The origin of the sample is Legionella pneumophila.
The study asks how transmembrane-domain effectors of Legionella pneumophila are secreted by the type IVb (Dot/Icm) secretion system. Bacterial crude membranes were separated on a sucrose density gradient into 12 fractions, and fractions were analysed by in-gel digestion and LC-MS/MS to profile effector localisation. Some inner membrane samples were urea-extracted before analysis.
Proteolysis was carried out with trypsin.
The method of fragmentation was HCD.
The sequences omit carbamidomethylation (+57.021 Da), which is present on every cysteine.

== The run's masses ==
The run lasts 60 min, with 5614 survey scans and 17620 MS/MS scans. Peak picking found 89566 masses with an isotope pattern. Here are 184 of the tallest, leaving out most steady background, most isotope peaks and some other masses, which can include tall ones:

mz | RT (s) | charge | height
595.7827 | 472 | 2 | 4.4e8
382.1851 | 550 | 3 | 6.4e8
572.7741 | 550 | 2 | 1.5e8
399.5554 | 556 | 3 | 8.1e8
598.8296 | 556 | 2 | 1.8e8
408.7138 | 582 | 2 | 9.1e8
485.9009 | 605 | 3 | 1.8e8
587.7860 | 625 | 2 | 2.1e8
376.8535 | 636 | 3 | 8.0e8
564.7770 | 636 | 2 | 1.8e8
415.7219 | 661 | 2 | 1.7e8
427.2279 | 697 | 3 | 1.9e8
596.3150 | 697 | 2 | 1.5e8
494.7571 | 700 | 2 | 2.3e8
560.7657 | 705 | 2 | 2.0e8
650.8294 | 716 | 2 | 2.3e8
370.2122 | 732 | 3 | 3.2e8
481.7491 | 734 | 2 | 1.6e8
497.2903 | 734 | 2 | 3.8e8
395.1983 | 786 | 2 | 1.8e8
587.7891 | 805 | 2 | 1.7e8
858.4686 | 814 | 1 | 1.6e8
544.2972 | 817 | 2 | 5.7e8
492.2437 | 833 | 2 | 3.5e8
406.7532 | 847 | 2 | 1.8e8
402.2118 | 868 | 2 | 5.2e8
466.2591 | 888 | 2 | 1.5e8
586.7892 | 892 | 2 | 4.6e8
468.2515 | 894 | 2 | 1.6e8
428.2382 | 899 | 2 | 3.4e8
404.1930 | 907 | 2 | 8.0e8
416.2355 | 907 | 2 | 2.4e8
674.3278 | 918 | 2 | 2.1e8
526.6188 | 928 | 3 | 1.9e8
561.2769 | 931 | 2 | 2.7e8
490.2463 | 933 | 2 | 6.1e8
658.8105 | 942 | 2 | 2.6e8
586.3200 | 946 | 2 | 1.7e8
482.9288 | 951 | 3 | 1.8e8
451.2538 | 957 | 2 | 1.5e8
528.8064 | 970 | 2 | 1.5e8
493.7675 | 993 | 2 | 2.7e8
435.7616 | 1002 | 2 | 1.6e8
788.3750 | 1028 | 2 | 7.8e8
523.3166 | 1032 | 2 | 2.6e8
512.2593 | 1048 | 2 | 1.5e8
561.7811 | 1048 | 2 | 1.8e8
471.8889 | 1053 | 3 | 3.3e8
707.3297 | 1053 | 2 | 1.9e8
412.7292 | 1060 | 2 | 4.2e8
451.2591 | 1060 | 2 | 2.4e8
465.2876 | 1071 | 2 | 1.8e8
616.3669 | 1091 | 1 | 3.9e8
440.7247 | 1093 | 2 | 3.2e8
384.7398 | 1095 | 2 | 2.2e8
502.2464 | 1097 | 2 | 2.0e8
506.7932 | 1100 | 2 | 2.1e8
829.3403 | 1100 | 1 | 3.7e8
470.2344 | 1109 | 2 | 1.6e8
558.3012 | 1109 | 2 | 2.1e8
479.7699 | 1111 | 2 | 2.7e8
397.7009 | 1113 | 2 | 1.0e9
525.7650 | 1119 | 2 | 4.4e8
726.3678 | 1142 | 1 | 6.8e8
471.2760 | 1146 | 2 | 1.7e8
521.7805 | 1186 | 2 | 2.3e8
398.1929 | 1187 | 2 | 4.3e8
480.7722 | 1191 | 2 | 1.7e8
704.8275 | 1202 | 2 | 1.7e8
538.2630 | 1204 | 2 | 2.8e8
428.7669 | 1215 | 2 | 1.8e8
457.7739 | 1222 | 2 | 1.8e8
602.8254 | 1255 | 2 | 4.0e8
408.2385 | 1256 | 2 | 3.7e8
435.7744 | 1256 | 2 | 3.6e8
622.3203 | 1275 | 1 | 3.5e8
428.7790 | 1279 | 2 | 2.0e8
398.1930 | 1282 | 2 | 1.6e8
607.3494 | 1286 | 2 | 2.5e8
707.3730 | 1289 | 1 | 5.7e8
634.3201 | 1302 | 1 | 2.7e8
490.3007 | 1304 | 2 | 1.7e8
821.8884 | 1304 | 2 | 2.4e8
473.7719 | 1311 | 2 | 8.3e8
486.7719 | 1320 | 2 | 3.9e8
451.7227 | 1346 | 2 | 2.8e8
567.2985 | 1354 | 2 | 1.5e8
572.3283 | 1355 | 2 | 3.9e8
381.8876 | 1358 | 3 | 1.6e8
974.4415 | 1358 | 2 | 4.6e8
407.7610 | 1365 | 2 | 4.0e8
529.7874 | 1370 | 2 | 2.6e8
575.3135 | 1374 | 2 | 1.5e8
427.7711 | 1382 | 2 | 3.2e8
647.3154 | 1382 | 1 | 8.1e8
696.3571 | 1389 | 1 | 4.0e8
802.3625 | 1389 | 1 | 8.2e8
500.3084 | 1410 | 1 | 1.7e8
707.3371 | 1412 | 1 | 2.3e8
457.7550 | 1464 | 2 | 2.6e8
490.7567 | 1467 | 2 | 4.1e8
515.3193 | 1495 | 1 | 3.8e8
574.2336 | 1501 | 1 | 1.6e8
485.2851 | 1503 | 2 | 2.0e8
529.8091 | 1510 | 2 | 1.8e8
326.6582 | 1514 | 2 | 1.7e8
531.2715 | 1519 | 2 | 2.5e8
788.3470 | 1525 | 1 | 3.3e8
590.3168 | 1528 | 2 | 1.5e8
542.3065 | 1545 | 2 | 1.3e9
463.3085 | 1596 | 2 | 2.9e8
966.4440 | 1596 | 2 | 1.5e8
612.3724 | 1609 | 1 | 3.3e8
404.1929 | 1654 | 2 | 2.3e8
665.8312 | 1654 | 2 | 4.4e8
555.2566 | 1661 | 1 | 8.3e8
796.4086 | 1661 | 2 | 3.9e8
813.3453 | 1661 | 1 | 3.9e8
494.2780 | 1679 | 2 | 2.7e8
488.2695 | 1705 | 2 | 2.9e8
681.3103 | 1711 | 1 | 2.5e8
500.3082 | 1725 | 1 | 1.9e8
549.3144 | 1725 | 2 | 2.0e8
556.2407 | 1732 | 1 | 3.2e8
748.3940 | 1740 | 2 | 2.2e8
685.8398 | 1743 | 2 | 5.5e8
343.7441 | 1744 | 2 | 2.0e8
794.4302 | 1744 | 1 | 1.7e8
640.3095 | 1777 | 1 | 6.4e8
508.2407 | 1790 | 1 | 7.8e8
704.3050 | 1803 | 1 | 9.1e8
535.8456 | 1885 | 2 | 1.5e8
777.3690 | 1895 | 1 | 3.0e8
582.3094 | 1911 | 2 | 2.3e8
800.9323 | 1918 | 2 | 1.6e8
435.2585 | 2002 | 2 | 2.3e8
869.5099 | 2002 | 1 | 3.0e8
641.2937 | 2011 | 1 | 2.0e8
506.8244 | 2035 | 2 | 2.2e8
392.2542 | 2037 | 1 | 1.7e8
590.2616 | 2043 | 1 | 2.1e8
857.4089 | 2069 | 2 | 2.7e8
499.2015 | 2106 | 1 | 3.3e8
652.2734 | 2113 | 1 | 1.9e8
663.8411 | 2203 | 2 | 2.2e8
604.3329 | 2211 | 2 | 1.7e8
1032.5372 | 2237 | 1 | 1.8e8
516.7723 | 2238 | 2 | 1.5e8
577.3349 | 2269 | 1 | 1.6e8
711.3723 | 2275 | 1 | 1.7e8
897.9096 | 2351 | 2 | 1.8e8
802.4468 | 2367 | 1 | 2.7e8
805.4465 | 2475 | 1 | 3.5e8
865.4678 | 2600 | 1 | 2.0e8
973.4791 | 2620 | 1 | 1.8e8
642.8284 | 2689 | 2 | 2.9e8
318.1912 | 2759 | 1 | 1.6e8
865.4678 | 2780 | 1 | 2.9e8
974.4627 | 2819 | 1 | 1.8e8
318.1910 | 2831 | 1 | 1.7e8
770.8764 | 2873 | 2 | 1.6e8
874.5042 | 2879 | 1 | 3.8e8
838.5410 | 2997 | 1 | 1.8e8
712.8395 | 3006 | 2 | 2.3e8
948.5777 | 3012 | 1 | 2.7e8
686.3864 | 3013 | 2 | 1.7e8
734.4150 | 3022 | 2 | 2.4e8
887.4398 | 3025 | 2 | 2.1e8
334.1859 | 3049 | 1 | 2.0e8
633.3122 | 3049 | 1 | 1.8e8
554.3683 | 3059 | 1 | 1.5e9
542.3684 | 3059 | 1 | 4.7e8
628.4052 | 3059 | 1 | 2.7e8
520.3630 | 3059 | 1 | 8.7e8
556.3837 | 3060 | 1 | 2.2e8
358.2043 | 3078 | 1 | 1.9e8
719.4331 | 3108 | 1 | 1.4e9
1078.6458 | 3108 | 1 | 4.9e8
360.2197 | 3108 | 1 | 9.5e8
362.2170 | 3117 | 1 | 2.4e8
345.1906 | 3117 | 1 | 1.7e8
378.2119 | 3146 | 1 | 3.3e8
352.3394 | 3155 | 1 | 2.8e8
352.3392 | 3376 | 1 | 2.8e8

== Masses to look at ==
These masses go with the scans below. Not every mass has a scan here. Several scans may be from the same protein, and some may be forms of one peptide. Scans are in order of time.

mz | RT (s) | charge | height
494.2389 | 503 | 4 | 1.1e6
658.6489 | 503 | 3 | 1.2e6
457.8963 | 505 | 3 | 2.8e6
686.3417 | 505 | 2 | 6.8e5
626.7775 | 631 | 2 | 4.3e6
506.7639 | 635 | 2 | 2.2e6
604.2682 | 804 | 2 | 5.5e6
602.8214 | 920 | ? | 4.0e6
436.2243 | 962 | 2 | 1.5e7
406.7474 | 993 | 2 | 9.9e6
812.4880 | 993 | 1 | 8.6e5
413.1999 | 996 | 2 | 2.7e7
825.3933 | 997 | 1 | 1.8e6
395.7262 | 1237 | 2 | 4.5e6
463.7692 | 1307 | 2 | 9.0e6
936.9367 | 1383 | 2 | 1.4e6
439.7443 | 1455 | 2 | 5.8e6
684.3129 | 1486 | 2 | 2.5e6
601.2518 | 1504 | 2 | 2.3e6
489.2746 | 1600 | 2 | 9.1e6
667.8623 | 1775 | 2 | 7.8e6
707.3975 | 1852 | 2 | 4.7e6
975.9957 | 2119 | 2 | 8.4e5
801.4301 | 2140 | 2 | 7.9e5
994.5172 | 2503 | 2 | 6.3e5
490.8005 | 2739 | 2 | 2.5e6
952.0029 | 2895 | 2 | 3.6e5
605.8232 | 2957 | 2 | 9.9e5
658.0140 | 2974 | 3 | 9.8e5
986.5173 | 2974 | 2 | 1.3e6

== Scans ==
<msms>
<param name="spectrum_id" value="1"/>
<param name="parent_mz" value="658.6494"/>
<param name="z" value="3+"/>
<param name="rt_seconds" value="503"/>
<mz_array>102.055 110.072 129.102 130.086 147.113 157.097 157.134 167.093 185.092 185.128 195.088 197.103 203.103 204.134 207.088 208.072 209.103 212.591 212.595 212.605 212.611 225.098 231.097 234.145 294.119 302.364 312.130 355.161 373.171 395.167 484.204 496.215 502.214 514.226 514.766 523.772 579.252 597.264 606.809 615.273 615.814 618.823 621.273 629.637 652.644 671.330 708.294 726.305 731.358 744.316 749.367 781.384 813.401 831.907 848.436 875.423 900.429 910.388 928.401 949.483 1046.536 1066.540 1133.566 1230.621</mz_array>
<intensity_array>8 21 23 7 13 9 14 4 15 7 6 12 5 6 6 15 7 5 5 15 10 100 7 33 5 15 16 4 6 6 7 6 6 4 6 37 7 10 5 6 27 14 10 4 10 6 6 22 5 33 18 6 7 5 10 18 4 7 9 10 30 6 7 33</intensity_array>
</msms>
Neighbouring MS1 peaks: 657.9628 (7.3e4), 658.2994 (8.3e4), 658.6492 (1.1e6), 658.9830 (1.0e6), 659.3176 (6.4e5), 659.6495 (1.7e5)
Fragment annotation: [(102.055, "immonium E"), (110.072, "immonium H"), (129.102, "y(1)-H2O"), (130.086, "y(1)-NH3"), (147.113, "y(1)"), (157.097, "int PS-CO"), (185.092, "int PS"), (197.103, "a(2)"), (203.103, "int TT"), (207.088, "b(2)-H2O"), (225.098, "b(2)"), (231.097, "int TE"), (234.145, "y(2)"), (294.119, "b(3)-H2O"), (312.130, "b(3)"), (395.167, "b(4)-H2O"), (496.215, "b(5)-H2O"), (514.226, "b(5)"), (514.766, "y(9)-H2O^2"), (523.772, "y(9)^2"), (597.264, "b(6)-H2O"), (606.809, "y(11)-H2O^2"), (615.273, "b(6)"), (615.814, "y(11)^2"), (621.273, "y(5)"), (629.637, "y(17)^3"), (652.644, "parent-H2O^3"), (671.330, "y(12)-H2O^2"), (726.305, "b(7)-H2O"), (731.358, "y(6)-H2O"), (744.316, "b(7)"), (749.367, "y(6)"), (781.384, "y(14)^2"), (831.907, "y(15)^2"), (848.436, "y(7)"), (875.423, "y(16)^2"), (910.388, "b(9)-H2O"), (928.401, "b(9)"), (949.483, "y(8)"), (1046.536, "y(9)"), (1133.566, "y(10)"), (1230.621, "y(11)")]
Top hit: SHSTTTEPSPTVKEEESK (99%)
From: Dot/Icm T4SS effector MavL (mavL, A0AAN5PF29)

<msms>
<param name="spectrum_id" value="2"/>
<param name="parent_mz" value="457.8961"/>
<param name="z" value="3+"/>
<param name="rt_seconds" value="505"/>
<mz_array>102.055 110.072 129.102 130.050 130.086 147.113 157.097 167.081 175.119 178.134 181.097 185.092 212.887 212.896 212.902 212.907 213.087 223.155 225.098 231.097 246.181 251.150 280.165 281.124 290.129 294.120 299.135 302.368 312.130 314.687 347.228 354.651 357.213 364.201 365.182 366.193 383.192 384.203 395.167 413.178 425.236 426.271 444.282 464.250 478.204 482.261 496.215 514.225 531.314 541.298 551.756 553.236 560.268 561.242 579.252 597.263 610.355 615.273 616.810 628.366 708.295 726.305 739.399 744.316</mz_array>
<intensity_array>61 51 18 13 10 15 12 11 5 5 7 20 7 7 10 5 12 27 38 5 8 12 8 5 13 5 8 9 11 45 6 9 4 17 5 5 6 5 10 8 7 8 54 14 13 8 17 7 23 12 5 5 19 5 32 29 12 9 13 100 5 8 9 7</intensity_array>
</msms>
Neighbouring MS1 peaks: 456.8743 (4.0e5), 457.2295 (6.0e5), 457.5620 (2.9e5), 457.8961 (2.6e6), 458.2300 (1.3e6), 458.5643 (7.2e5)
Relative to scan 1, this peptide measures about 602.26 Da lighter. The peaks in common include that scan's b(2), b(3), b(5), b(6), b(7) and y(1). Moved by the same mass: scan 1's y(7) to 246.181 (y(2) here), y(8) to 347.228 (y(3) here), y(9) to 444.282 (y(4) here), y(10) to 531.314 (y(5) here), y(11) to 628.366 (y(6) here).
Fragment annotation: [(102.055, "immonium E"), (110.072, "immonium H"), (129.102, "y(1)-H2O"), (130.086, "y(1)-NH3"), (147.113, "y(1)"), (157.097, "int PS-CO"), (167.081, "int PS-H2O"), (185.092, "int PS"), (213.087, "int TE-H2O"), (225.098, "b(2)"), (231.097, "int TE"), (246.181, "y(2)"), (294.120, "b(3)-H2O"), (299.135, "b(6)-H2O^2"), (312.130, "b(3)"), (314.687, "y(6)^2"), (347.228, "y(3)"), (383.192, "int PSPT"), (395.167, "b(4)-H2O"), (413.178, "b(4)"), (426.271, "y(4)-H2O"), (444.282, "y(4)"), (482.261, "int PSPTV"), (496.215, "b(5)-H2O"), (514.225, "b(5)"), (531.314, "y(5)"), (597.263, "b(6)-H2O"), (610.355, "y(6)-H2O"), (615.273, "b(6)"), (628.366, "y(6)"), (726.305, "b(7)-H2O"), (739.399, "y(7)-H2O"), (744.316, "b(7)")]
Top hit: SHSTTTEPSPTVK (99%)
From: Dot/Icm T4SS effector MavL (mavL, A0AAN5PF29)

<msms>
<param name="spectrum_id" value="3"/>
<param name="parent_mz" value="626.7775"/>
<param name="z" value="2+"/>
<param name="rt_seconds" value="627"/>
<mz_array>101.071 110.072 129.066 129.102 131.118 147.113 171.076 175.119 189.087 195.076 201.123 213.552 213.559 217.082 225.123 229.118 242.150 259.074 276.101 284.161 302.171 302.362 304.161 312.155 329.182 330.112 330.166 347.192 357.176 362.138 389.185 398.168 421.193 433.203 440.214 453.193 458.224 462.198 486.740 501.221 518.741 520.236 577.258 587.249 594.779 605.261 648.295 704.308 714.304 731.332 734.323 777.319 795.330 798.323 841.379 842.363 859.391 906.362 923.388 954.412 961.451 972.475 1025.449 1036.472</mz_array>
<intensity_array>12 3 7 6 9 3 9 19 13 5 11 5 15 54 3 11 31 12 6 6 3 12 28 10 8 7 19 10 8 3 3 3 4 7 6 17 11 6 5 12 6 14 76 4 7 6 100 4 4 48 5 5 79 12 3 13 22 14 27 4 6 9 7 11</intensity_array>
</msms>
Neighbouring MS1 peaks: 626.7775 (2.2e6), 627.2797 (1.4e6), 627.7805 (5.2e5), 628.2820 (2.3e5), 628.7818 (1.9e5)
Fragment annotation: [(101.071, "immonium Q"), (129.066, "int AG"), (175.119, "y(1)"), (189.087, "a(2)"), (201.123, "int DL-CO"), (217.082, "b(2)"), (229.118, "int DL"), (242.150, "int LQ"), (276.101, "int QM(+15.99)"), (302.171, "a(3)"), (304.161, "y(2)"), (312.155, "b(3)-H2O"), (330.166, "b(3)"), (357.176, "int DLQ"), (389.185, "int LQM(+15.99)"), (398.168, "y(7)^2"), (433.203, "y(3)"), (440.214, "b(4)-H2O"), (453.193, "y(8)-H2O^2"), (458.224, "b(4)"), (462.198, "y(8)^2"), (486.740, "y(9)-CH4SO^2"), (518.741, "y(9)^2"), (520.236, "y(4)"), (577.258, "y(5)"), (587.249, "b(5)-H2O"), (594.779, "parent-CH4SO^2"), (605.261, "b(5)"), (648.295, "y(6)"), (731.332, "y(7)-CH4SO"), (777.319, "y(7)-H2O"), (795.330, "y(7)"), (859.391, "y(8)-CH4SO"), (906.362, "y(8)-NH3"), (923.388, "y(8)"), (972.475, "y(9)-CH4SO"), (1036.472, "y(9)")]
Top hit: TDLQM(+15.99)AGSEER (99%)
From: Thiol:disulfide interchange protein DsbA (dsbA, P50024)

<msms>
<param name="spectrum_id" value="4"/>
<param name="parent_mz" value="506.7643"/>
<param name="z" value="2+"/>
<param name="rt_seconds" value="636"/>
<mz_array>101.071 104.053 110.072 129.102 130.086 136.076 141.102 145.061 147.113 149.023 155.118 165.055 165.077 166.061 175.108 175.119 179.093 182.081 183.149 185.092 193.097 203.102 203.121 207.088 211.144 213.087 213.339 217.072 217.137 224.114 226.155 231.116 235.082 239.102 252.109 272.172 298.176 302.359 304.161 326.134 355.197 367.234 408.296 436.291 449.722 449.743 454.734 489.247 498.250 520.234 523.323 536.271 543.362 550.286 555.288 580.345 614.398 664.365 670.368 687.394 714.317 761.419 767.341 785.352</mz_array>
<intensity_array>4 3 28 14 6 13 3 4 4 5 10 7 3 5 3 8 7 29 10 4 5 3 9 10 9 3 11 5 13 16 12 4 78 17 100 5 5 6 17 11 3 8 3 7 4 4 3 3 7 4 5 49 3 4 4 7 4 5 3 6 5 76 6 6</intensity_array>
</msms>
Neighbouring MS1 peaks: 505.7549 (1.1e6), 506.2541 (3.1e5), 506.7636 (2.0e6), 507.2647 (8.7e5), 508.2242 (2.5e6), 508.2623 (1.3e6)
Fragment annotation: [(110.072, "immonium H"), (136.076, "immonium Y"), (145.061, "int SG"), (182.081, "y(1)"), (183.149, "int PI-CO"), (211.144, "int PI"), (224.114, "a(2)"), (226.155, "int PK"), (235.082, "b(2)-NH3"), (239.102, "y(2)"), (252.109, "b(2)"), (298.176, "int PIS"), (326.134, "y(3)"), (355.197, "int PISG"), (436.291, "int PKPI"), (449.743, "y(8)^2"), (498.250, "parent-NH3^2"), (523.323, "int PKPIS"), (536.271, "y(5)"), (580.345, "int PKPISG"), (664.365, "y(6)"), (670.368, "b(6)-NH3"), (687.394, "b(6)"), (761.419, "y(7)")]
Top hit: NHPKPISGY (99%)
From: Dot/Icm T4SS effector MavL (mavL, A0AAN5PF29)

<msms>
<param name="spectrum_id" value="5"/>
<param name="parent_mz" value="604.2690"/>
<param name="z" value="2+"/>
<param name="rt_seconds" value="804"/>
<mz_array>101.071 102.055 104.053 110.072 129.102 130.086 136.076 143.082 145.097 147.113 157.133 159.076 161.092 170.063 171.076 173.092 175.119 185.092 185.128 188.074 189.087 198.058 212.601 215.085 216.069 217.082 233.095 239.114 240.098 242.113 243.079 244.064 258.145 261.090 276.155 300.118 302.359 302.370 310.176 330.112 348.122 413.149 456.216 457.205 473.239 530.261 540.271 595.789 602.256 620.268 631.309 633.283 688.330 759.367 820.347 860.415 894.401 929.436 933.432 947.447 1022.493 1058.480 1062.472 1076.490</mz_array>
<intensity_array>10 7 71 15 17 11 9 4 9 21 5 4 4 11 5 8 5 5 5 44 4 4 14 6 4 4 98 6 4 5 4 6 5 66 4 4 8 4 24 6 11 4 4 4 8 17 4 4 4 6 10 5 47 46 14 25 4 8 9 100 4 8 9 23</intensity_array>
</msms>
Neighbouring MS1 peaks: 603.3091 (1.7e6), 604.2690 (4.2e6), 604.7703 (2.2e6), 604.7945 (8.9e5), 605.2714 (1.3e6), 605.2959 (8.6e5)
Fragment annotation: [(102.055, "immonium E"), (104.053, "immonium M"), (129.102, "y(1)-H2O"), (130.086, "y(1)-NH3"), (136.076, "immonium Y"), (145.097, "int TA-CO"), (147.113, "y(1)"), (159.076, "int GT"), (161.092, "int ST-CO"), (171.076, "int ST-H2O"), (173.092, "int TA"), (189.087, "int ST"), (217.082, "int ES"), (233.095, "a(2)"), (243.079, "b(2)-H2O"), (261.090, "b(2)"), (310.176, "y(2)"), (330.112, "b(3)-H2O"), (348.122, "b(3)"), (456.216, "y(3)-NH3"), (473.239, "y(3)"), (530.261, "y(4)"), (631.309, "y(5)"), (688.330, "y(6)"), (759.367, "y(7)"), (860.415, "y(8)"), (929.436, "y(9)-H2O"), (947.447, "y(9)"), (1058.480, "y(10)-H2O"), (1076.490, "y(10)")]
Top hit: MESTAGTGYYK (99%)
From: Large ribosomal subunit protein bL33 (rpmG, Q5ZY94)

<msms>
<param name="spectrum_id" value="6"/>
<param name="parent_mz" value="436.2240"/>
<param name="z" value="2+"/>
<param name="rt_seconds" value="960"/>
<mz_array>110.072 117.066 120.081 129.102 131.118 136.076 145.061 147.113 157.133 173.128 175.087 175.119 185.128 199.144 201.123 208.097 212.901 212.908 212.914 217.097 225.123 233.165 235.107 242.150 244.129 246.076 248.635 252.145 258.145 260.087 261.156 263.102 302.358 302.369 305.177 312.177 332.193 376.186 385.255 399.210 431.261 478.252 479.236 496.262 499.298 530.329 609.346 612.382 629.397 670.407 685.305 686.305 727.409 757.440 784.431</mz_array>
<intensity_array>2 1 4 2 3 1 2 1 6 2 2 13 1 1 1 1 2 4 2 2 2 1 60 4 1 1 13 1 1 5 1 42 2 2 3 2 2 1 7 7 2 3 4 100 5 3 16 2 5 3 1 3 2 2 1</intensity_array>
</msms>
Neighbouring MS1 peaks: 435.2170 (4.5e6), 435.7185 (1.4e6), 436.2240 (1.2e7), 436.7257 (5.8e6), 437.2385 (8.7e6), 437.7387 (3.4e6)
Fragment annotation: [(110.072, "immonium H"), (120.081, "immonium F"), (175.119, "y(1)"), (235.107, "a(2)"), (248.635, "y(4)^2"), (263.102, "b(2)"), (305.177, "y(5)^2"), (312.177, "y(2)"), (376.186, "b(3)"), (399.210, "y(3)"), (478.252, "y(4)-H2O"), (479.236, "y(4)-NH3"), (496.262, "y(4)"), (609.346, "y(5)")]
Top hit: DFLPSHR (99%)
From: Protein-export membrane protein SecF (secF, Q5ZU08)

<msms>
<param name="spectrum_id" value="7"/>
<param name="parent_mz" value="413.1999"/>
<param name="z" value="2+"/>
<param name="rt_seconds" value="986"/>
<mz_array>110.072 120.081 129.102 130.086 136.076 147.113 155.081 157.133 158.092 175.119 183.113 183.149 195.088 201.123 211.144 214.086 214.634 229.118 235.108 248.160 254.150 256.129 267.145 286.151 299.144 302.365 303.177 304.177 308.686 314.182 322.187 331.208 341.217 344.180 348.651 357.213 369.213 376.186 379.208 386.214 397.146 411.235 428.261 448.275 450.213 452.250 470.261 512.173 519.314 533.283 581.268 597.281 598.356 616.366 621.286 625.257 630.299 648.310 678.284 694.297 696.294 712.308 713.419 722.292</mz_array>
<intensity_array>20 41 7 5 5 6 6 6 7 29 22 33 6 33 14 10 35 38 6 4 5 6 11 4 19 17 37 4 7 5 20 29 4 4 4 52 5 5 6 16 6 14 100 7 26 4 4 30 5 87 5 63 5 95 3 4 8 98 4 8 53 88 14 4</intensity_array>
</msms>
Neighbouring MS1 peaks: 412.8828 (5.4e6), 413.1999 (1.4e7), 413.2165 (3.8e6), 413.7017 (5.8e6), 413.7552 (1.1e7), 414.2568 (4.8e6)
Fragment annotation: [(120.081, "immonium F"), (158.092, "y(1)-NH3"), (175.119, "y(1)"), (201.123, "a(2)"), (229.118, "b(2)"), (267.145, "y(5)-CH4SO^2"), (286.151, "y(3)-NH3"), (299.144, "y(5)^2"), (303.177, "y(3)"), (376.186, "b(3)"), (386.214, "y(4)-CH4SO"), (450.213, "y(4)"), (533.283, "y(5)-CH4SO"), (597.281, "y(5)"), (648.310, "y(6)-CH4SO"), (694.297, "y(6)-H2O"), (712.308, "y(6)")]
Top hit: IDFM(+15.99)GAR (99%)
From: Protein-export membrane protein SecF (secF, Q5ZU08)
Probably co-isolated: LPPASLTK [z=2] - y(1) 147.113, b(2) 211.144, y(2) 248.160, y(4) 448.275, y(5) 519.314, y(6) 616.366, y(7) 713.419

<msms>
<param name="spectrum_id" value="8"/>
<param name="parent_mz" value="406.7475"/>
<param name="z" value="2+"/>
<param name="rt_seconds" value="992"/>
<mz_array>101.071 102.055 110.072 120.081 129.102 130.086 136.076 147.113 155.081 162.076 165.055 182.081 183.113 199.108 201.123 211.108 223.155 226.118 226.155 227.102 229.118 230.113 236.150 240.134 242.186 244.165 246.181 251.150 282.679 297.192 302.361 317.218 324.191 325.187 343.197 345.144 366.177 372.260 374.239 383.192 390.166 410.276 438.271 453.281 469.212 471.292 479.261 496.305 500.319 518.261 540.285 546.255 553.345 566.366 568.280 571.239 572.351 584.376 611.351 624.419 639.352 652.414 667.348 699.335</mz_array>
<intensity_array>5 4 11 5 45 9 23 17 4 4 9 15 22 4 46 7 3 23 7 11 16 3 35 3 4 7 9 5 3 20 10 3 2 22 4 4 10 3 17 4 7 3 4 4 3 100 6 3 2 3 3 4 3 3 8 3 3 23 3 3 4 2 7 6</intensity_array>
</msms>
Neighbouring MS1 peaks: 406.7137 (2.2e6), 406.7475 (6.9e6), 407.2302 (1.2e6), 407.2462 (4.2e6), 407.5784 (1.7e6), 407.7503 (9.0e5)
Fragment annotation: [(102.055, "a(1)"), (129.102, "y(1)-H2O"), (130.086, "y(1)-NH3"), (147.113, "y(1)"), (155.081, "int PG"), (201.123, "a(2)"), (211.108, "b(2)-H2O"), (226.118, "int PGA"), (229.118, "b(2)"), (236.150, "y(5)^2"), (246.181, "y(2)"), (317.218, "y(3)"), (324.191, "b(3)-H2O"), (325.187, "int PGAV"), (374.239, "y(4)"), (471.292, "y(5)"), (584.376, "y(6)")]
Top hit: EVLPGAVK (99%)
From: Protein-export membrane protein SecF (secF, Q5ZU08)

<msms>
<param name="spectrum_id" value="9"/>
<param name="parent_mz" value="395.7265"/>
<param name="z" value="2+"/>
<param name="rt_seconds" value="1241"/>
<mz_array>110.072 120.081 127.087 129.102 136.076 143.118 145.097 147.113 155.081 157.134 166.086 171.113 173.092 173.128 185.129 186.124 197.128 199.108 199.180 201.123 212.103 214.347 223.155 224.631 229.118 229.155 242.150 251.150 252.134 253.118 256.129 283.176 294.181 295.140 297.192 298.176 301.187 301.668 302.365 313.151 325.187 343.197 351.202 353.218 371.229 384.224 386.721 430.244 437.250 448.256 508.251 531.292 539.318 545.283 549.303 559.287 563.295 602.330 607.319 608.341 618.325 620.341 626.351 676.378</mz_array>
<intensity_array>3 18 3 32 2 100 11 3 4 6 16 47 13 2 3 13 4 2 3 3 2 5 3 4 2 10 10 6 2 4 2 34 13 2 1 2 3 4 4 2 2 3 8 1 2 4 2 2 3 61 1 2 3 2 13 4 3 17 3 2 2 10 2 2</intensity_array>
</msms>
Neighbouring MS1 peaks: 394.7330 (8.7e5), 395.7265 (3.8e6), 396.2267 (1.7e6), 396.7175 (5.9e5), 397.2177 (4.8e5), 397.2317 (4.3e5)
Fragment annotation: [(120.081, "immonium F"), (127.087, "int PG-CO"), (143.118, "a(2)"), (145.097, "int AT-CO"), (155.081, "int PG"), (157.134, "int LA-CO"), (166.086, "y(1)"), (171.113, "b(2)"), (173.092, "int AT"), (185.129, "int LA"), (186.124, "int GK"), (199.108, "int TP"), (224.631, "y(4)^2"), (242.150, "b(3)"), (256.129, "int TPG"), (283.176, "int PGK"), (294.181, "y(2)"), (301.668, "y(6)-H2O^2"), (325.187, "b(4)-H2O"), (343.197, "b(4)"), (351.202, "y(3)"), (384.224, "int TPGK"), (386.721, "parent-H2O^2"), (430.244, "y(4)-H2O"), (448.256, "y(4)"), (531.292, "y(5)-H2O"), (549.303, "y(5)"), (602.330, "y(6)-H2O"), (608.341, "b(7)-NH3"), (620.341, "y(6)")]
Top hit: GLATPGKF (99%)
From: Dot/Icm T4SS effector MavL (mavL, A0AAN5PF29)

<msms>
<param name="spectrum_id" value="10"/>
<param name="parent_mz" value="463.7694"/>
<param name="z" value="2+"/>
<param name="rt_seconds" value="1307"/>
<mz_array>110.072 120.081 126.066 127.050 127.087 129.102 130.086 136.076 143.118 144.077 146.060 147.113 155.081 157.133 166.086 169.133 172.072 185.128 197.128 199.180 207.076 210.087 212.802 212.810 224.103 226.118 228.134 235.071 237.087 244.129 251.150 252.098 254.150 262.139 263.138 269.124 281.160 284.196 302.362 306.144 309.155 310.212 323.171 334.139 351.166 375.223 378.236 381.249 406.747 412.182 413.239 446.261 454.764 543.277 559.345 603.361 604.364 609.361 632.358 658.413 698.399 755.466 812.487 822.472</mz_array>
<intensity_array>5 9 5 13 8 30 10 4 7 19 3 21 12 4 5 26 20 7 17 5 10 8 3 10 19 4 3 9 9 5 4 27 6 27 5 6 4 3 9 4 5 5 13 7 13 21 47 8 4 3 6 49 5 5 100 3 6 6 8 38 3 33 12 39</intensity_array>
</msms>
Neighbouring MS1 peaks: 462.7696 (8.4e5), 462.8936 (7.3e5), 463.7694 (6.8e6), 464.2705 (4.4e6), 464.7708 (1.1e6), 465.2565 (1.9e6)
Fragment annotation: [(127.087, "int GP-CO"), (129.102, "y(1)-H2O"), (130.086, "y(1)-NH3"), (144.077, "a(2)"), (147.113, "y(1)"), (155.081, "int GP"), (157.133, "int LA-CO"), (169.133, "int PV-CO"), (172.072, "b(2)"), (185.128, "int LA"), (197.128, "int PV"), (244.129, "y(2)-H2O"), (252.098, "b(3)-NH3"), (254.150, "int GPV"), (262.139, "y(2)"), (269.124, "b(3)"), (284.196, "int VLA"), (310.212, "int PVL"), (351.166, "b(4)-NH3"), (375.223, "y(3)"), (378.236, "y(7)^2"), (381.249, "int PVLA"), (406.747, "y(8)^2"), (413.239, "int LALD"), (446.261, "y(4)"), (454.764, "parent-H2O^2"), (559.345, "y(5)"), (609.361, "int PVLALD"), (658.413, "y(6)"), (755.466, "y(7)"), (812.487, "y(8)")]
Top hit: NGPVLALDK (99%)
From: Dot/Icm T4SS effector MavL (mavL, A0AAN5PF29)

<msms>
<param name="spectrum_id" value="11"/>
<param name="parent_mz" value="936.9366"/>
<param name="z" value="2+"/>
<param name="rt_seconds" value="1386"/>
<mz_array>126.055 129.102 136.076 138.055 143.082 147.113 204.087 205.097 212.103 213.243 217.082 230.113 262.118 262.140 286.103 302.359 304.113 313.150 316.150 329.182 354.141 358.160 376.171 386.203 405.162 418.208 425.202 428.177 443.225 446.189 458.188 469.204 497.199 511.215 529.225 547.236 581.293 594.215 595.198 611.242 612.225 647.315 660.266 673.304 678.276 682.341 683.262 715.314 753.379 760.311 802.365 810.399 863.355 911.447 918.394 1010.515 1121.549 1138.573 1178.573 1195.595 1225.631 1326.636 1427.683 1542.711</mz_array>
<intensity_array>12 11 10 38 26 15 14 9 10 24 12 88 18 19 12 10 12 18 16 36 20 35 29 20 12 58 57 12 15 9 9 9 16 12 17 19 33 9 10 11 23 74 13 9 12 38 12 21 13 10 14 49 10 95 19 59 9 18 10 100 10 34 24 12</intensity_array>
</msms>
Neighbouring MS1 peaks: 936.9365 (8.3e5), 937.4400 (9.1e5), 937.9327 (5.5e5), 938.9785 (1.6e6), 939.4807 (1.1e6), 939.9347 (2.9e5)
Fragment annotation: [(129.102, "y(1)-H2O"), (136.076, "immonium Y"), (143.082, "b(2)"), (147.113, "y(1)"), (212.103, "b(3)-H2O"), (217.082, "int TD"), (230.113, "b(3)"), (262.140, "y(2)"), (286.103, "int STD-H2O"), (304.113, "int STD"), (313.150, "b(4)-H2O"), (329.182, "int QVT"), (386.203, "int GQVT"), (405.162, "int STDT"), (425.202, "y(3)"), (428.177, "b(5)-H2O"), (446.189, "b(5)"), (529.225, "b(6)-H2O"), (547.236, "b(6)"), (581.293, "y(5)"), (660.266, "b(7)-H2O"), (678.276, "b(7)"), (682.341, "y(6)"), (753.379, "y(7)"), (810.399, "y(8)"), (863.355, "b(9)"), (911.447, "y(9)"), (1010.515, "y(10)"), (1121.549, "y(11)-NH3"), (1138.573, "y(11)"), (1178.573, "y(12)-NH3"), (1195.595, "y(12)"), (1326.636, "y(13)"), (1427.683, "y(14)"), (1542.711, "y(15)")]
Top hit: AASTDTMGQVTGATGVYDK (99%)
From: Dot/Icm T4SS effector MavL (mavL, A0AAN5PF29)

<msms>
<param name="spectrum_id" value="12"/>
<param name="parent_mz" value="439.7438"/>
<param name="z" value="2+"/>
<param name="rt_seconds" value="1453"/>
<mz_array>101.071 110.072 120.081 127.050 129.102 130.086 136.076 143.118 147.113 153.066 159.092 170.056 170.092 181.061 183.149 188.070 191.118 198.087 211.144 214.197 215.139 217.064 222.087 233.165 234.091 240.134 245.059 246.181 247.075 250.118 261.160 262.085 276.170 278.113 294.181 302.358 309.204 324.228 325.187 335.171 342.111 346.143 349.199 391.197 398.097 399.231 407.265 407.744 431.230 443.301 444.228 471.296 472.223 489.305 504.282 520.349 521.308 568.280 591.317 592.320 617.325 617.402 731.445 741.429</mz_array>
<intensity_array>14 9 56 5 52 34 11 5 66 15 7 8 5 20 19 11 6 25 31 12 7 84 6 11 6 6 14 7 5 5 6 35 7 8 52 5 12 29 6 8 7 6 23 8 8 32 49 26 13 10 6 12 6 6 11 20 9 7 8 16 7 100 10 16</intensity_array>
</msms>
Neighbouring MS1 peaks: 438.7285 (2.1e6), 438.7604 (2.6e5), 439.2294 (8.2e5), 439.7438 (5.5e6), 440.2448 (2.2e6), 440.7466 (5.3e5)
Fragment annotation: [(120.081, "immonium F"), (129.102, "y(1)-H2O"), (130.086, "y(1)-NH3"), (147.113, "y(1)"), (183.149, "int PI-CO"), (198.087, "b(2)-CH4SO"), (211.144, "int PI"), (233.165, "int LF-CO"), (234.091, "a(2)"), (245.059, "b(2)-NH3"), (261.160, "int LF"), (262.085, "b(2)"), (276.170, "y(2)-H2O"), (294.181, "y(2)"), (309.204, "y(5)^2"), (324.228, "int PIL"), (325.187, "int NPI"), (342.111, "b(3)-NH3"), (407.265, "y(3)"), (407.744, "parent-CH4SO^2"), (431.230, "parent-NH3^2"), (444.228, "a(4)"), (471.296, "int PILF"), (472.223, "b(4)"), (520.349, "y(4)"), (521.308, "b(5)-CH4SO"), (568.280, "b(5)-NH3"), (617.402, "y(5)"), (731.445, "y(6)")]
Top hit: M(+15.99)NPILFK (99%)
From: Thiol:disulfide interchange protein DsbA (dsbA, P50024)

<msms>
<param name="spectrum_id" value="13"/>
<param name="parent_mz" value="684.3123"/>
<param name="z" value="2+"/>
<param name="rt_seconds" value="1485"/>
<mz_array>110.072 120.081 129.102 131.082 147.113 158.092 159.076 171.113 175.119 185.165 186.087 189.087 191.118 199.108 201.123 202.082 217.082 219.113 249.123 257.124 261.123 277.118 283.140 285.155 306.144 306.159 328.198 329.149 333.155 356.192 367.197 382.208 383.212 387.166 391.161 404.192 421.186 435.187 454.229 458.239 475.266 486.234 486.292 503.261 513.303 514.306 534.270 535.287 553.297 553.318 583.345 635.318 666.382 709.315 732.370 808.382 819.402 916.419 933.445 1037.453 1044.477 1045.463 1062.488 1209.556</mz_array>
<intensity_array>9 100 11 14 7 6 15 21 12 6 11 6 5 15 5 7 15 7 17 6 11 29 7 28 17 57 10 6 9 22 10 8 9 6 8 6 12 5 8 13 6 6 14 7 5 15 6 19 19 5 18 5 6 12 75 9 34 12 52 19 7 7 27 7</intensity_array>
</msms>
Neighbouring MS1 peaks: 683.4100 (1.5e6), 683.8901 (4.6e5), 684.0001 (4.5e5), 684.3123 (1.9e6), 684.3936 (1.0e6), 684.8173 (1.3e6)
Fragment annotation: [(120.081, "immonium F"), (131.082, "a(2)"), (158.092, "y(1)-NH3"), (159.076, "b(2)"), (171.113, "int PT-CO"), (175.119, "y(1)"), (191.118, "int AF-CO"), (199.108, "int PT"), (202.082, "int NS"), (219.113, "int AF"), (249.123, "int FE-CO"), (277.118, "int FE"), (306.144, "b(3)"), (306.159, "y(2)"), (391.161, "int FEN"), (421.186, "y(3)"), (435.187, "b(4)"), (534.270, "y(4)"), (635.318, "y(5)"), (732.370, "y(6)"), (819.402, "y(7)"), (916.419, "y(8)-NH3"), (933.445, "y(8)"), (1209.556, "y(10)")]
Top hit: SAFENSPTIDMR (90%)
From: Thiol:disulfide interchange protein DsbA (dsbA, P50024)

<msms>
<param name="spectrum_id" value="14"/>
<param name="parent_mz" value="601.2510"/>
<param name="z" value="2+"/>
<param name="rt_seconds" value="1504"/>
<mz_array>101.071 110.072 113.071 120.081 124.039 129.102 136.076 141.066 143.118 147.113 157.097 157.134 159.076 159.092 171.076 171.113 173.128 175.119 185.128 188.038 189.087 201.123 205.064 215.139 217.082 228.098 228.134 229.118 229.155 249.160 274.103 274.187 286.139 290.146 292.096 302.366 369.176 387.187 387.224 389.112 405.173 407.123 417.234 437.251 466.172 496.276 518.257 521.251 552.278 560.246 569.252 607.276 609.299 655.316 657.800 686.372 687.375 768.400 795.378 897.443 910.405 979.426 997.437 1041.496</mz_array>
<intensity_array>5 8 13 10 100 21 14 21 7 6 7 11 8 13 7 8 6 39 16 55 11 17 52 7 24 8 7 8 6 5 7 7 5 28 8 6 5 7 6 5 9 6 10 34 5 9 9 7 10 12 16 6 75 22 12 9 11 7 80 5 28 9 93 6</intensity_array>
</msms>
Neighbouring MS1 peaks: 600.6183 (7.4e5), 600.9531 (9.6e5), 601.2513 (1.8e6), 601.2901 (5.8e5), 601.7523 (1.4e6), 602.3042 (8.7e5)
Fragment annotation: [(136.076, "immonium Y"), (141.066, "b(2)-CH4SO"), (159.092, "immonium W"), (175.119, "y(1)"), (205.064, "b(2)"), (228.098, "b(3)-CH4SO"), (274.187, "y(2)"), (292.096, "b(3)"), (389.112, "b(4)-H2O"), (407.123, "b(4)"), (437.251, "y(3)"), (552.278, "y(4)"), (569.252, "parent-CH4SO^2"), (609.299, "y(5)"), (795.378, "y(6)"), (910.405, "y(7)"), (979.426, "y(8)-H2O"), (997.437, "y(8)")]
Top hit: GM(+15.99)SDWGDYVR (99%)
From: Dot/Icm T4SS effector MavL (mavL, A0AAN5PF29)

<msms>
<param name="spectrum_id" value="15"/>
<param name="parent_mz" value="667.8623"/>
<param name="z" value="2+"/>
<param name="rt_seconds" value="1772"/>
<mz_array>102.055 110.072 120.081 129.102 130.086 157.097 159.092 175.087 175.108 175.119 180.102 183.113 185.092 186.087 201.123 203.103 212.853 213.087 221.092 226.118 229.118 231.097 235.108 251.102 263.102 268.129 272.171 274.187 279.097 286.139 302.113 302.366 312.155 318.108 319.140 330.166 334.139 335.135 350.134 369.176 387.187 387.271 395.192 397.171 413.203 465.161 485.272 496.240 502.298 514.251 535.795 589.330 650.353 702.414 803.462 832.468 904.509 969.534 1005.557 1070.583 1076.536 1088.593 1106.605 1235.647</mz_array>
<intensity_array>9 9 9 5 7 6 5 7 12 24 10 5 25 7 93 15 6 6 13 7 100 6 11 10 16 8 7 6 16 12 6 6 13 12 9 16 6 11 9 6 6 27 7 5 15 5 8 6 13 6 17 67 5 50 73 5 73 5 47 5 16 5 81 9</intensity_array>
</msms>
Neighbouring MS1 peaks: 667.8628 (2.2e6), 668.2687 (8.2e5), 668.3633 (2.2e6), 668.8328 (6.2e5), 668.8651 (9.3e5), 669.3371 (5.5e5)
Fragment annotation: [(102.055, "immonium E"), (175.108, "int TT-CO"), (175.119, "y(1)"), (185.092, "int TT-H2O"), (201.123, "a(2)"), (203.103, "int TT"), (213.087, "int ET-H2O"), (229.118, "b(2)"), (231.097, "int ET"), (274.187, "y(2)"), (312.155, "b(3)-H2O"), (330.166, "b(3)"), (387.271, "y(3)"), (413.203, "b(4)-H2O"), (485.272, "y(4)-NH3"), (502.298, "y(4)"), (514.251, "b(5)-H2O"), (589.330, "y(5)"), (702.414, "y(6)"), (803.462, "y(7)"), (904.509, "y(8)"), (1005.557, "y(9)"), (1088.593, "y(10)-H2O"), (1106.605, "y(10)"), (1235.647, "y(11)")]
Top hit: VETTTTISDLVR (99%)
From: Dot/Icm T4SS effector MavL (mavL, A0AAN5PF29)

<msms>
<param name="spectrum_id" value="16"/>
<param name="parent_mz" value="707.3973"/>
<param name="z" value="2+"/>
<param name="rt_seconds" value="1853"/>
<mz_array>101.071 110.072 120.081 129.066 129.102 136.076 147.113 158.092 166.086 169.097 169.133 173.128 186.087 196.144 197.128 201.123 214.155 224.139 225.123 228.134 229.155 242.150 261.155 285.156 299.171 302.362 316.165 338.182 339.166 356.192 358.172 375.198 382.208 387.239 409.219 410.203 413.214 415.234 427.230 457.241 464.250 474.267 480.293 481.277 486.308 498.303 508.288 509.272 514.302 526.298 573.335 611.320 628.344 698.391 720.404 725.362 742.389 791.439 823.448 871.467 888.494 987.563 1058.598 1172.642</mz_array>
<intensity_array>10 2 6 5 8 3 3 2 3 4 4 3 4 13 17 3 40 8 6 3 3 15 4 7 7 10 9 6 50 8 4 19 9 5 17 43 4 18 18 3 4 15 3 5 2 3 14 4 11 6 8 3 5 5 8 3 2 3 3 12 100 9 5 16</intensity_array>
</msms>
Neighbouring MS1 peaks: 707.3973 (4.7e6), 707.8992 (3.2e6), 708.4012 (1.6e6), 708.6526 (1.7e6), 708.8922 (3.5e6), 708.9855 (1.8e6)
Fragment annotation: [(101.071, "a(1)"), (120.081, "immonium F"), (129.102, "y(1)-H2O"), (147.113, "y(1)"), (158.092, "int NA-CO"), (169.097, "int PA"), (169.133, "int VP-CO"), (186.087, "int NA"), (197.128, "int VP"), (214.155, "a(2)"), (224.139, "b(2)-H2O"), (225.123, "b(2)-NH3"), (228.134, "int IN"), (242.150, "b(2)"), (261.155, "y(2)"), (285.156, "int NAV"), (299.171, "int INA"), (316.165, "int PAF"), (338.182, "b(3)-H2O"), (339.166, "b(3)-NH3"), (356.192, "b(3)"), (358.172, "y(3)-NH3"), (375.198, "y(3)"), (382.208, "int NAVP"), (409.219, "b(4)-H2O"), (410.203, "b(4)-NH3"), (415.234, "int VPAF"), (427.230, "b(4)"), (457.241, "y(4)-NH3"), (474.267, "y(4)"), (498.303, "a(5)"), (508.288, "b(5)-H2O"), (509.272, "b(5)-NH3"), (514.302, "int PAFVV"), (526.298, "b(5)"), (573.335, "y(5)"), (628.344, "int PAFVVN"), (698.391, "parent-H2O^2"), (720.404, "y(6)"), (791.439, "y(7)"), (823.448, "b(8)-H2O"), (871.467, "y(8)-NH3"), (888.494, "y(8)"), (987.563, "y(9)"), (1058.598, "y(10)"), (1172.642, "y(11)")]
Top hit: QINAVPAFVVNNK (99%)
From: Thiol:disulfide interchange protein DsbA (dsbA, P50024)

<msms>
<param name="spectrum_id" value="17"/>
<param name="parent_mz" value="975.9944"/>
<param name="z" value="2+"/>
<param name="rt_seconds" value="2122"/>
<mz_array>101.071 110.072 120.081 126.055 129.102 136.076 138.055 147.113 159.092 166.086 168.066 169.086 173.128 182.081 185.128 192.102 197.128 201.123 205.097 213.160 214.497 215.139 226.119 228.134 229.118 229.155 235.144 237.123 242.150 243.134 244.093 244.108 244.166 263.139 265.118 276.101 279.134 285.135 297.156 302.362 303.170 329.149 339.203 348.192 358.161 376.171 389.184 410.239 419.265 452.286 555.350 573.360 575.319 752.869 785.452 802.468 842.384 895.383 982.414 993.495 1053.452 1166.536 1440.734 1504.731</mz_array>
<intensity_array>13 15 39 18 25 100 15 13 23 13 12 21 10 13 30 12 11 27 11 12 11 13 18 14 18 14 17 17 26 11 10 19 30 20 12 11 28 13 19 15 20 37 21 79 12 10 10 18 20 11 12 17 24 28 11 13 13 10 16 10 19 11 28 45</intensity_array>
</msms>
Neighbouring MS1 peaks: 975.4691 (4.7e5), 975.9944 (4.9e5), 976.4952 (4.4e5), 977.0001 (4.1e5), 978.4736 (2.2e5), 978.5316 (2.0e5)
Fragment annotation: [(129.102, "y(1)-H2O"), (136.076, "immonium Y"), (147.113, "y(1)"), (185.128, "b(2)"), (226.119, "int PGA"), (242.150, "int GAL"), (339.203, "int PGAL"), (348.192, "b(3)"), (452.286, "int PGALL"), (752.869, "y(16)^2"), (785.452, "b(8)"), (895.383, "y(9)"), (982.414, "y(10)"), (1053.452, "y(11)"), (1166.536, "y(12)"), (1440.734, "y(16)-CH4SO"), (1504.731, "y(16)")]
Top hit: LAYVPGALLASGSGPTSDM(+15.99)K (90%)
From: Dot/Icm T4SS effector MavL (mavL, A0AAN5PF29)

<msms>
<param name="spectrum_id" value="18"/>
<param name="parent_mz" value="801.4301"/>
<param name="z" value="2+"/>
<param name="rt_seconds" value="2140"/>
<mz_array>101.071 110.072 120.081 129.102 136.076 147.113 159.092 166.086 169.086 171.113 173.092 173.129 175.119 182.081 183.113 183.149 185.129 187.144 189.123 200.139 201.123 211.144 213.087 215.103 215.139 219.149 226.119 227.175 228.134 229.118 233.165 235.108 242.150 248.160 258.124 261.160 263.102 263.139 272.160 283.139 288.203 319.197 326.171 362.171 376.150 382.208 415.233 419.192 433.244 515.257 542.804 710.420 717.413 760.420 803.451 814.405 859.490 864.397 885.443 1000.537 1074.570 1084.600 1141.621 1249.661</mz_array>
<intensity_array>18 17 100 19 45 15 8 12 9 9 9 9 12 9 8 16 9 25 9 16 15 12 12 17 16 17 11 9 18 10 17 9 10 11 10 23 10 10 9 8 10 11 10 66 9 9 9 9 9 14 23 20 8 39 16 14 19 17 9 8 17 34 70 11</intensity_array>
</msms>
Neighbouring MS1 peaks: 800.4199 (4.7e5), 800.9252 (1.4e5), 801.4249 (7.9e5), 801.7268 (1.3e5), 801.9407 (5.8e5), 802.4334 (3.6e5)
Fragment annotation: [(101.071, "immonium Q"), (120.081, "immonium F"), (129.102, "y(1)-H2O"), (147.113, "y(1)"), (215.103, "b(2)"), (248.160, "y(2)"), (283.139, "int GPQ"), (319.197, "y(3)"), (362.171, "b(3)"), (382.208, "int VGPQ"), (419.192, "int DFVG"), (542.804, "y(10)^2"), (760.420, "y(7)"), (859.490, "y(8)"), (1084.600, "y(10)"), (1141.621, "y(11)")]
Top hit: VDFVGPQVGQE(+14.02)LATK (85%)
From: Protein-export membrane protein SecF (secF, Q5ZU08)

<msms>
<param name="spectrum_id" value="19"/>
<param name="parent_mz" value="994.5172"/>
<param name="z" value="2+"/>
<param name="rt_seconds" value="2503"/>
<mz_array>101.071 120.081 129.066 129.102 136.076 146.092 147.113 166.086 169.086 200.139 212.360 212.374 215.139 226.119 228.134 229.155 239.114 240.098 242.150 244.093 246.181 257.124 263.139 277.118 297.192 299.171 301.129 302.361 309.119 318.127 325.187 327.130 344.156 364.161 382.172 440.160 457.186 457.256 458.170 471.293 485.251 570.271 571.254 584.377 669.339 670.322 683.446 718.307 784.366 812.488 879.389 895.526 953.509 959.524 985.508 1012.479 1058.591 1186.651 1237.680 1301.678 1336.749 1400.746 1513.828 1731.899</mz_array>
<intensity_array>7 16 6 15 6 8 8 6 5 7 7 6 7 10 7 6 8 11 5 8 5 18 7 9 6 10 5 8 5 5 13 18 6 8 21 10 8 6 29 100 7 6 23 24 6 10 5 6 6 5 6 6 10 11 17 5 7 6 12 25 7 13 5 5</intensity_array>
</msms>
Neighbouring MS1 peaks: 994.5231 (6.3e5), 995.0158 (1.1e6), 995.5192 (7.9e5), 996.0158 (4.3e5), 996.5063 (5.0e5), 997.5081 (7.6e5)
Compared with scan 8, the neutral mass is about 1175.54 Da heavier. Recurring here: scan 8's y(1), y(2), y(5) and y(6).
Fragment annotation: [(101.071, "a(1)"), (129.066, "int GA"), (129.102, "y(1)-H2O"), (147.113, "y(1)"), (200.139, "int QV-CO"), (226.119, "int PGA"), (228.134, "int QV"), (229.155, "y(2)-NH3"), (239.114, "b(2)-H2O"), (240.098, "b(2)-NH3"), (244.093, "int DQ"), (246.181, "y(2)"), (257.124, "b(2)"), (325.187, "int PGAV"), (327.130, "b(3)-NH3"), (344.156, "b(3)"), (457.186, "b(4)-H2O"), (458.170, "b(4)-NH3"), (471.293, "y(5)"), (570.271, "b(5)-H2O"), (571.254, "b(5)-NH3"), (584.377, "y(6)"), (669.339, "b(6)-H2O"), (670.322, "b(6)-NH3"), (683.446, "y(7)"), (784.366, "b(7)-H2O"), (812.488, "y(8)"), (895.526, "y(9)-CH4SO"), (959.524, "y(9)"), (985.508, "parent-H2O^2"), (1012.479, "b(9)-NH3"), (1058.591, "y(10)"), (1186.651, "y(11)"), (1237.680, "y(12)-CH4SO"), (1301.678, "y(12)"), (1336.749, "y(13)-CH4SO"), (1400.746, "y(13)"), (1513.828, "y(14)"), (1731.899, "y(16)")]
Top hit: QQSMLVDQVM(+15.99)EVLPGAVK (99%)
From: Protein-export membrane protein SecF (secF, Q5ZU08)

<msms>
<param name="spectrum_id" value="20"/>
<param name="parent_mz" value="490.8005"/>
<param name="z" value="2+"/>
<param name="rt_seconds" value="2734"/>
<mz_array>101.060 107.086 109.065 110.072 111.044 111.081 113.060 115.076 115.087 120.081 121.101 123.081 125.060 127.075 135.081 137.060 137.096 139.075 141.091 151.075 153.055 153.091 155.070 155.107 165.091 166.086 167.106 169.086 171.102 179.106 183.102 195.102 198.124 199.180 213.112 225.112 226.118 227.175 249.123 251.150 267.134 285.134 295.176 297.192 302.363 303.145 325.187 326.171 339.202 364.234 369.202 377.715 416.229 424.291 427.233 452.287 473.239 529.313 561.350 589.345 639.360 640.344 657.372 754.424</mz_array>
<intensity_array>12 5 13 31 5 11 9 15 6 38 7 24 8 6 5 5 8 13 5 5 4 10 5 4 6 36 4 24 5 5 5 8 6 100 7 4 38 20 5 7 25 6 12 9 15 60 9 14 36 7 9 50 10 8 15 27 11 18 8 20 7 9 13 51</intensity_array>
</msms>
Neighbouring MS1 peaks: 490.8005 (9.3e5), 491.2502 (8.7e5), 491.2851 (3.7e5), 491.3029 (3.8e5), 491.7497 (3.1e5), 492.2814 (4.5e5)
Fragment annotation: [(110.072, "immonium H"), (120.081, "immonium F"), (166.086, "y(1)"), (198.124, "int PQ-CO"), (199.180, "a(2)"), (226.118, "int PQ"), (227.175, "b(2)"), (251.150, "int IH"), (285.134, "y(2)-H2O"), (303.145, "y(2)"), (339.202, "int LPQ"), (364.234, "int LIH"), (369.202, "y(6)-NH3^2"), (377.715, "y(6)^2"), (416.229, "y(3)"), (424.291, "a(4)"), (452.287, "b(4)"), (529.313, "y(4)"), (589.345, "int PQLIH"), (640.344, "y(5)-NH3"), (657.372, "y(5)"), (754.424, "y(6)")]
Top hit: LLPQLIHF (99%)
From: Dot/Icm T4SS effector MavL (mavL, A0AAN5PF29)

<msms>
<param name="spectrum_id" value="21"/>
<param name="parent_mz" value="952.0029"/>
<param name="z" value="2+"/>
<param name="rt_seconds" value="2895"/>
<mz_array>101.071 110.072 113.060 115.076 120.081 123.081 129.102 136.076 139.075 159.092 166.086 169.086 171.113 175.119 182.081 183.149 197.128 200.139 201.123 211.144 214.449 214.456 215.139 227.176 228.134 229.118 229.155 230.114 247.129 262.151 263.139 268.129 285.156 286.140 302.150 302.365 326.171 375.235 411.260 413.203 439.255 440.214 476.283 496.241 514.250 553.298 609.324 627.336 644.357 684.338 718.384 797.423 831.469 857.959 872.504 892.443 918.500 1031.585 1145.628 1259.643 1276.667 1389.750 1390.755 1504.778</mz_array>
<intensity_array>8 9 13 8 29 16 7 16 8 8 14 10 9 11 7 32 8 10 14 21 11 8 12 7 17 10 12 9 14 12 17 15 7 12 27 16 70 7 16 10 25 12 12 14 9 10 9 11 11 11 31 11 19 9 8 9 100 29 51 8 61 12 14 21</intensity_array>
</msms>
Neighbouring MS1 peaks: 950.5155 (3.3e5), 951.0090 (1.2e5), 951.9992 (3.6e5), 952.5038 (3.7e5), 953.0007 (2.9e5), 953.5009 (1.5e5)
Fragment annotation: [(101.071, "immonium Q"), (175.119, "y(1)"), (183.149, "int PI-CO"), (197.128, "int TL-H2O"), (200.139, "int NI-CO"), (201.123, "int IS"), (211.144, "int PI"), (215.139, "int TL"), (228.134, "int NI"), (229.118, "int ID"), (230.114, "int QT"), (262.151, "y(2)"), (268.129, "b(3)-H2O"), (286.140, "b(3)"), (326.171, "int PID"), (375.235, "y(3)"), (413.203, "int SPID"), (439.255, "int PIDI"), (476.283, "y(4)"), (496.241, "b(5)-H2O"), (514.250, "b(5)"), (609.324, "b(6)-H2O"), (627.336, "b(6)"), (684.338, "int PIDIMN"), (718.384, "y(6)"), (831.469, "y(7)"), (857.959, "y(15)^2"), (918.500, "y(8)"), (1031.585, "y(9)"), (1145.628, "y(10)"), (1259.643, "y(11)-NH3"), (1276.667, "y(11)"), (1389.750, "y(12)"), (1390.755, "y(12) isotope"), (1504.778, "y(13)")]
Top hit: TSPIDIMNISINQTLSR (99%)
From: Protein-export membrane protein SecF (secF, Q5ZU08)

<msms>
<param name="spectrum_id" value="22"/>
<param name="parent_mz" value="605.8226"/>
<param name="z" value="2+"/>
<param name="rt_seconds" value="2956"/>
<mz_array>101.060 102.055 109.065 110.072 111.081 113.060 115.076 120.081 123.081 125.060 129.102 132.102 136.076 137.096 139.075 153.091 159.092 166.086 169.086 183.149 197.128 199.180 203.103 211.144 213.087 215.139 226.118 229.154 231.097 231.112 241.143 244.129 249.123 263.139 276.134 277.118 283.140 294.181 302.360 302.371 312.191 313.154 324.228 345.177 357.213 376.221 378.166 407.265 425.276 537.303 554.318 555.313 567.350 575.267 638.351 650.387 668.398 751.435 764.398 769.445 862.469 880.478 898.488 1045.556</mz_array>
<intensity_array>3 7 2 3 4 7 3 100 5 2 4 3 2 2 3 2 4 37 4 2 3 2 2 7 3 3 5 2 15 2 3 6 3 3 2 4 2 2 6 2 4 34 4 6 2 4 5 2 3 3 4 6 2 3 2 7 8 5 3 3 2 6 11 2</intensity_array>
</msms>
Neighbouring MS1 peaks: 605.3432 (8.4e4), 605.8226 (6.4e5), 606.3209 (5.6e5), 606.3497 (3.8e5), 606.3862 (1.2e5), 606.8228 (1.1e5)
Fragment annotation: [(102.055, "immonium E"), (120.081, "immonium F"), (166.086, "y(1)"), (183.149, "int PL-CO"), (197.128, "int IT-H2O"), (203.103, "int TE-CO"), (211.144, "int PL"), (213.087, "int TE-H2O"), (215.139, "int IT"), (226.118, "b(2)-H2O"), (231.097, "int TE"), (244.129, "b(2)"), (249.123, "int EF-CO"), (277.118, "int EF"), (294.181, "int TPL-H2O"), (312.191, "int TPL"), (313.154, "y(2)"), (324.228, "int PLI"), (345.177, "b(3)"), (376.221, "b(7)-H2O^2"), (378.166, "int TEF"), (425.276, "int TPLI"), (537.303, "b(5)-H2O"), (554.318, "int PLITE"), (555.313, "b(5)"), (650.387, "b(6)-H2O"), (668.398, "b(6)"), (751.435, "b(7)-H2O"), (769.445, "b(7)"), (880.478, "b(8)-H2O"), (898.488, "b(8)"), (1045.556, "b(9)")]
Top hit: DKTPLITEFF (99%)
From: Thiol:disulfide interchange protein DsbA (dsbA, P50024)

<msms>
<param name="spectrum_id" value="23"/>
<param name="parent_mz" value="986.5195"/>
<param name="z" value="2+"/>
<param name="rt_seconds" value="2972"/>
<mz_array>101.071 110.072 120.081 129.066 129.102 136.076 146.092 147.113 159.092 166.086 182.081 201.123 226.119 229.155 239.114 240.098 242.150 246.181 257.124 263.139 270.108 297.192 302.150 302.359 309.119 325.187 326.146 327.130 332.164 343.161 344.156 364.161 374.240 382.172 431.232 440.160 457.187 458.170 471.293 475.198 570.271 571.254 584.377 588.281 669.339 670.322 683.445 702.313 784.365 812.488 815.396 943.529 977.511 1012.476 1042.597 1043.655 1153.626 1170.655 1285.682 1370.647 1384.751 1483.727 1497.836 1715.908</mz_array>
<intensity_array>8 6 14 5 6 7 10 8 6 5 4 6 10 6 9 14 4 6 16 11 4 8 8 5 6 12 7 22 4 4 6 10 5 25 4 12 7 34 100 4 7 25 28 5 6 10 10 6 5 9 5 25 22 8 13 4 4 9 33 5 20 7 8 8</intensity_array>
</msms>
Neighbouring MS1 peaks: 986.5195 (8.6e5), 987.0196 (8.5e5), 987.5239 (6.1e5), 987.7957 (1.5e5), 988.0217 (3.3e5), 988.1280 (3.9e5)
Relative to scan 19, the neutral mass is about 16.00 Da lighter. The peaks in common include scan 19's b(2), b(3), y(1), y(2), y(5), y(6), y(7) and y(8). Moved by the same mass: scan 19's y(9) to 943.529, y(10) to 1042.597, y(11) to 1170.655, y(12) to 1285.682, y(13) to 1384.751.
Fragment annotation: [(101.071, "a(1)"), (129.066, "int GA"), (129.102, "y(1)-H2O"), (147.113, "y(1)"), (226.119, "int PGA"), (229.155, "y(2)-NH3"), (239.114, "b(2)-H2O"), (240.098, "b(2)-NH3"), (246.181, "y(2)"), (257.124, "b(2)"), (325.187, "int PGAV"), (326.146, "b(3)-H2O"), (327.130, "b(3)-NH3"), (332.164, "int SML"), (343.161, "int VDQ"), (344.156, "b(3)"), (374.240, "y(4)"), (431.232, "int SMLV"), (457.187, "b(4)-H2O"), (458.170, "b(4)-NH3"), (471.293, "y(5)"), (475.198, "b(4)"), (570.271, "b(5)-H2O"), (571.254, "b(5)-NH3"), (584.377, "y(6)"), (588.281, "b(5)"), (669.339, "b(6)-H2O"), (670.322, "b(6)-NH3"), (683.445, "y(7)"), (784.365, "b(7)-H2O"), (812.488, "y(8)"), (943.529, "y(9)"), (977.511, "parent-H2O^2"), (1012.476, "b(9)-NH3"), (1042.597, "y(10)"), (1153.626, "y(11)-NH3"), (1170.655, "y(11)"), (1285.682, "y(12)"), (1370.647, "b(12)-H2O"), (1384.751, "y(13)"), (1483.727, "b(13)-H2O"), (1497.836, "y(14)"), (1715.908, "y(16)")]
Top hit: QQSMLVDQVMEVLPGAVK (99%)
From: Protein-export membrane protein SecF (secF, Q5ZU08)

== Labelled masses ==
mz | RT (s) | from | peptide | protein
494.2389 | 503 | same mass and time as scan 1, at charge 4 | SHSTTTEPSPTVKEEESK | mavL
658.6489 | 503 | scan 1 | SHSTTTEPSPTVKEEESK | mavL
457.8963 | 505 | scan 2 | SHSTTTEPSPTVK | mavL
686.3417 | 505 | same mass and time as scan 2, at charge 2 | SHSTTTEPSPTVK | mavL
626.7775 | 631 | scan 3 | TDLQM(+15.99)AGSEER | dsbA
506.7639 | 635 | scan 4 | NHPKPISGY | mavL
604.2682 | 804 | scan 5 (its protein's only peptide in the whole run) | MESTAGTGYYK | rpmG (rests on one peptide)
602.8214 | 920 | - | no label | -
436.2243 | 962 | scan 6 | DFLPSHR | secF
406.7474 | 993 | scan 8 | EVLPGAVK | secF
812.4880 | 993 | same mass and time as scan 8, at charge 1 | EVLPGAVK | secF
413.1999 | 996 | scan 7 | IDFM(+15.99)GAR | secF
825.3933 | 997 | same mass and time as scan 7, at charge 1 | IDFM(+15.99)GAR | secF
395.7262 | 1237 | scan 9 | GLATPGKF | mavL
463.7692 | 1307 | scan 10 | NGPVLALDK | mavL
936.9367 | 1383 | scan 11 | AASTDTMGQVTGATGVYDK | mavL
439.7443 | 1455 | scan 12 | M(+15.99)NPILFK | dsbA
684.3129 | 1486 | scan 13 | SAFENSPTIDMR | dsbA
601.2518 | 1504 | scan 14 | GM(+15.99)SDWGDYVR | mavL
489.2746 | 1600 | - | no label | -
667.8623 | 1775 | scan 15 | VETTTTISDLVR | mavL
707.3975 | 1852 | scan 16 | QINAVPAFVVNNK | dsbA
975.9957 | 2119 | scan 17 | LAYVPGALLASGSGPTSDM(+15.99)K | mavL
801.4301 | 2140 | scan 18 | VDFVGPQVGQE(+14.02)LATK | secF
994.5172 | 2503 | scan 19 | QQSMLVDQVM(+15.99)EVLPGAVK | secF
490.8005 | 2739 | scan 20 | LLPQLIHF | mavL
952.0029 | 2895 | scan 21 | TSPIDIMNISINQTLSR | secF
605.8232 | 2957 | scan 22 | DKTPLITEFF | dsbA
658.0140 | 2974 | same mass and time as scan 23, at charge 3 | QQSMLVDQVMEVLPGAVK | secF
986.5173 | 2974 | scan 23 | QQSMLVDQVMEVLPGAVK | secF

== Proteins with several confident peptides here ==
- Scans 1, 2, 4, 9, 10, 11, 14, 15, 17 and 20: 10 peptides of Dot/Icm T4SS effector MavL (mavL, A0AAN5PF29). These scans cover residues 65-72, 148-176, 197-204, 337-355, 372-381, 388-396, 415-426 and 433-450 of its 455 residues.
- Scans 3, 12, 13, 16 and 22: 5 peptides of Thiol:disulfide interchange protein DsbA (dsbA, P50024). These scans cover residues 40-49, 106-112, 143-154, 166-178 and 181-191 of its 204 residues.
- Scans 6, 7, 8, 18, 19, 21 and 23: 6 peptides of Protein-export membrane protein SecF (secF, Q5ZU08). These scans cover residues 10-16, 98-115, 118-132, 218-234 and 292-298 of its 305 residues.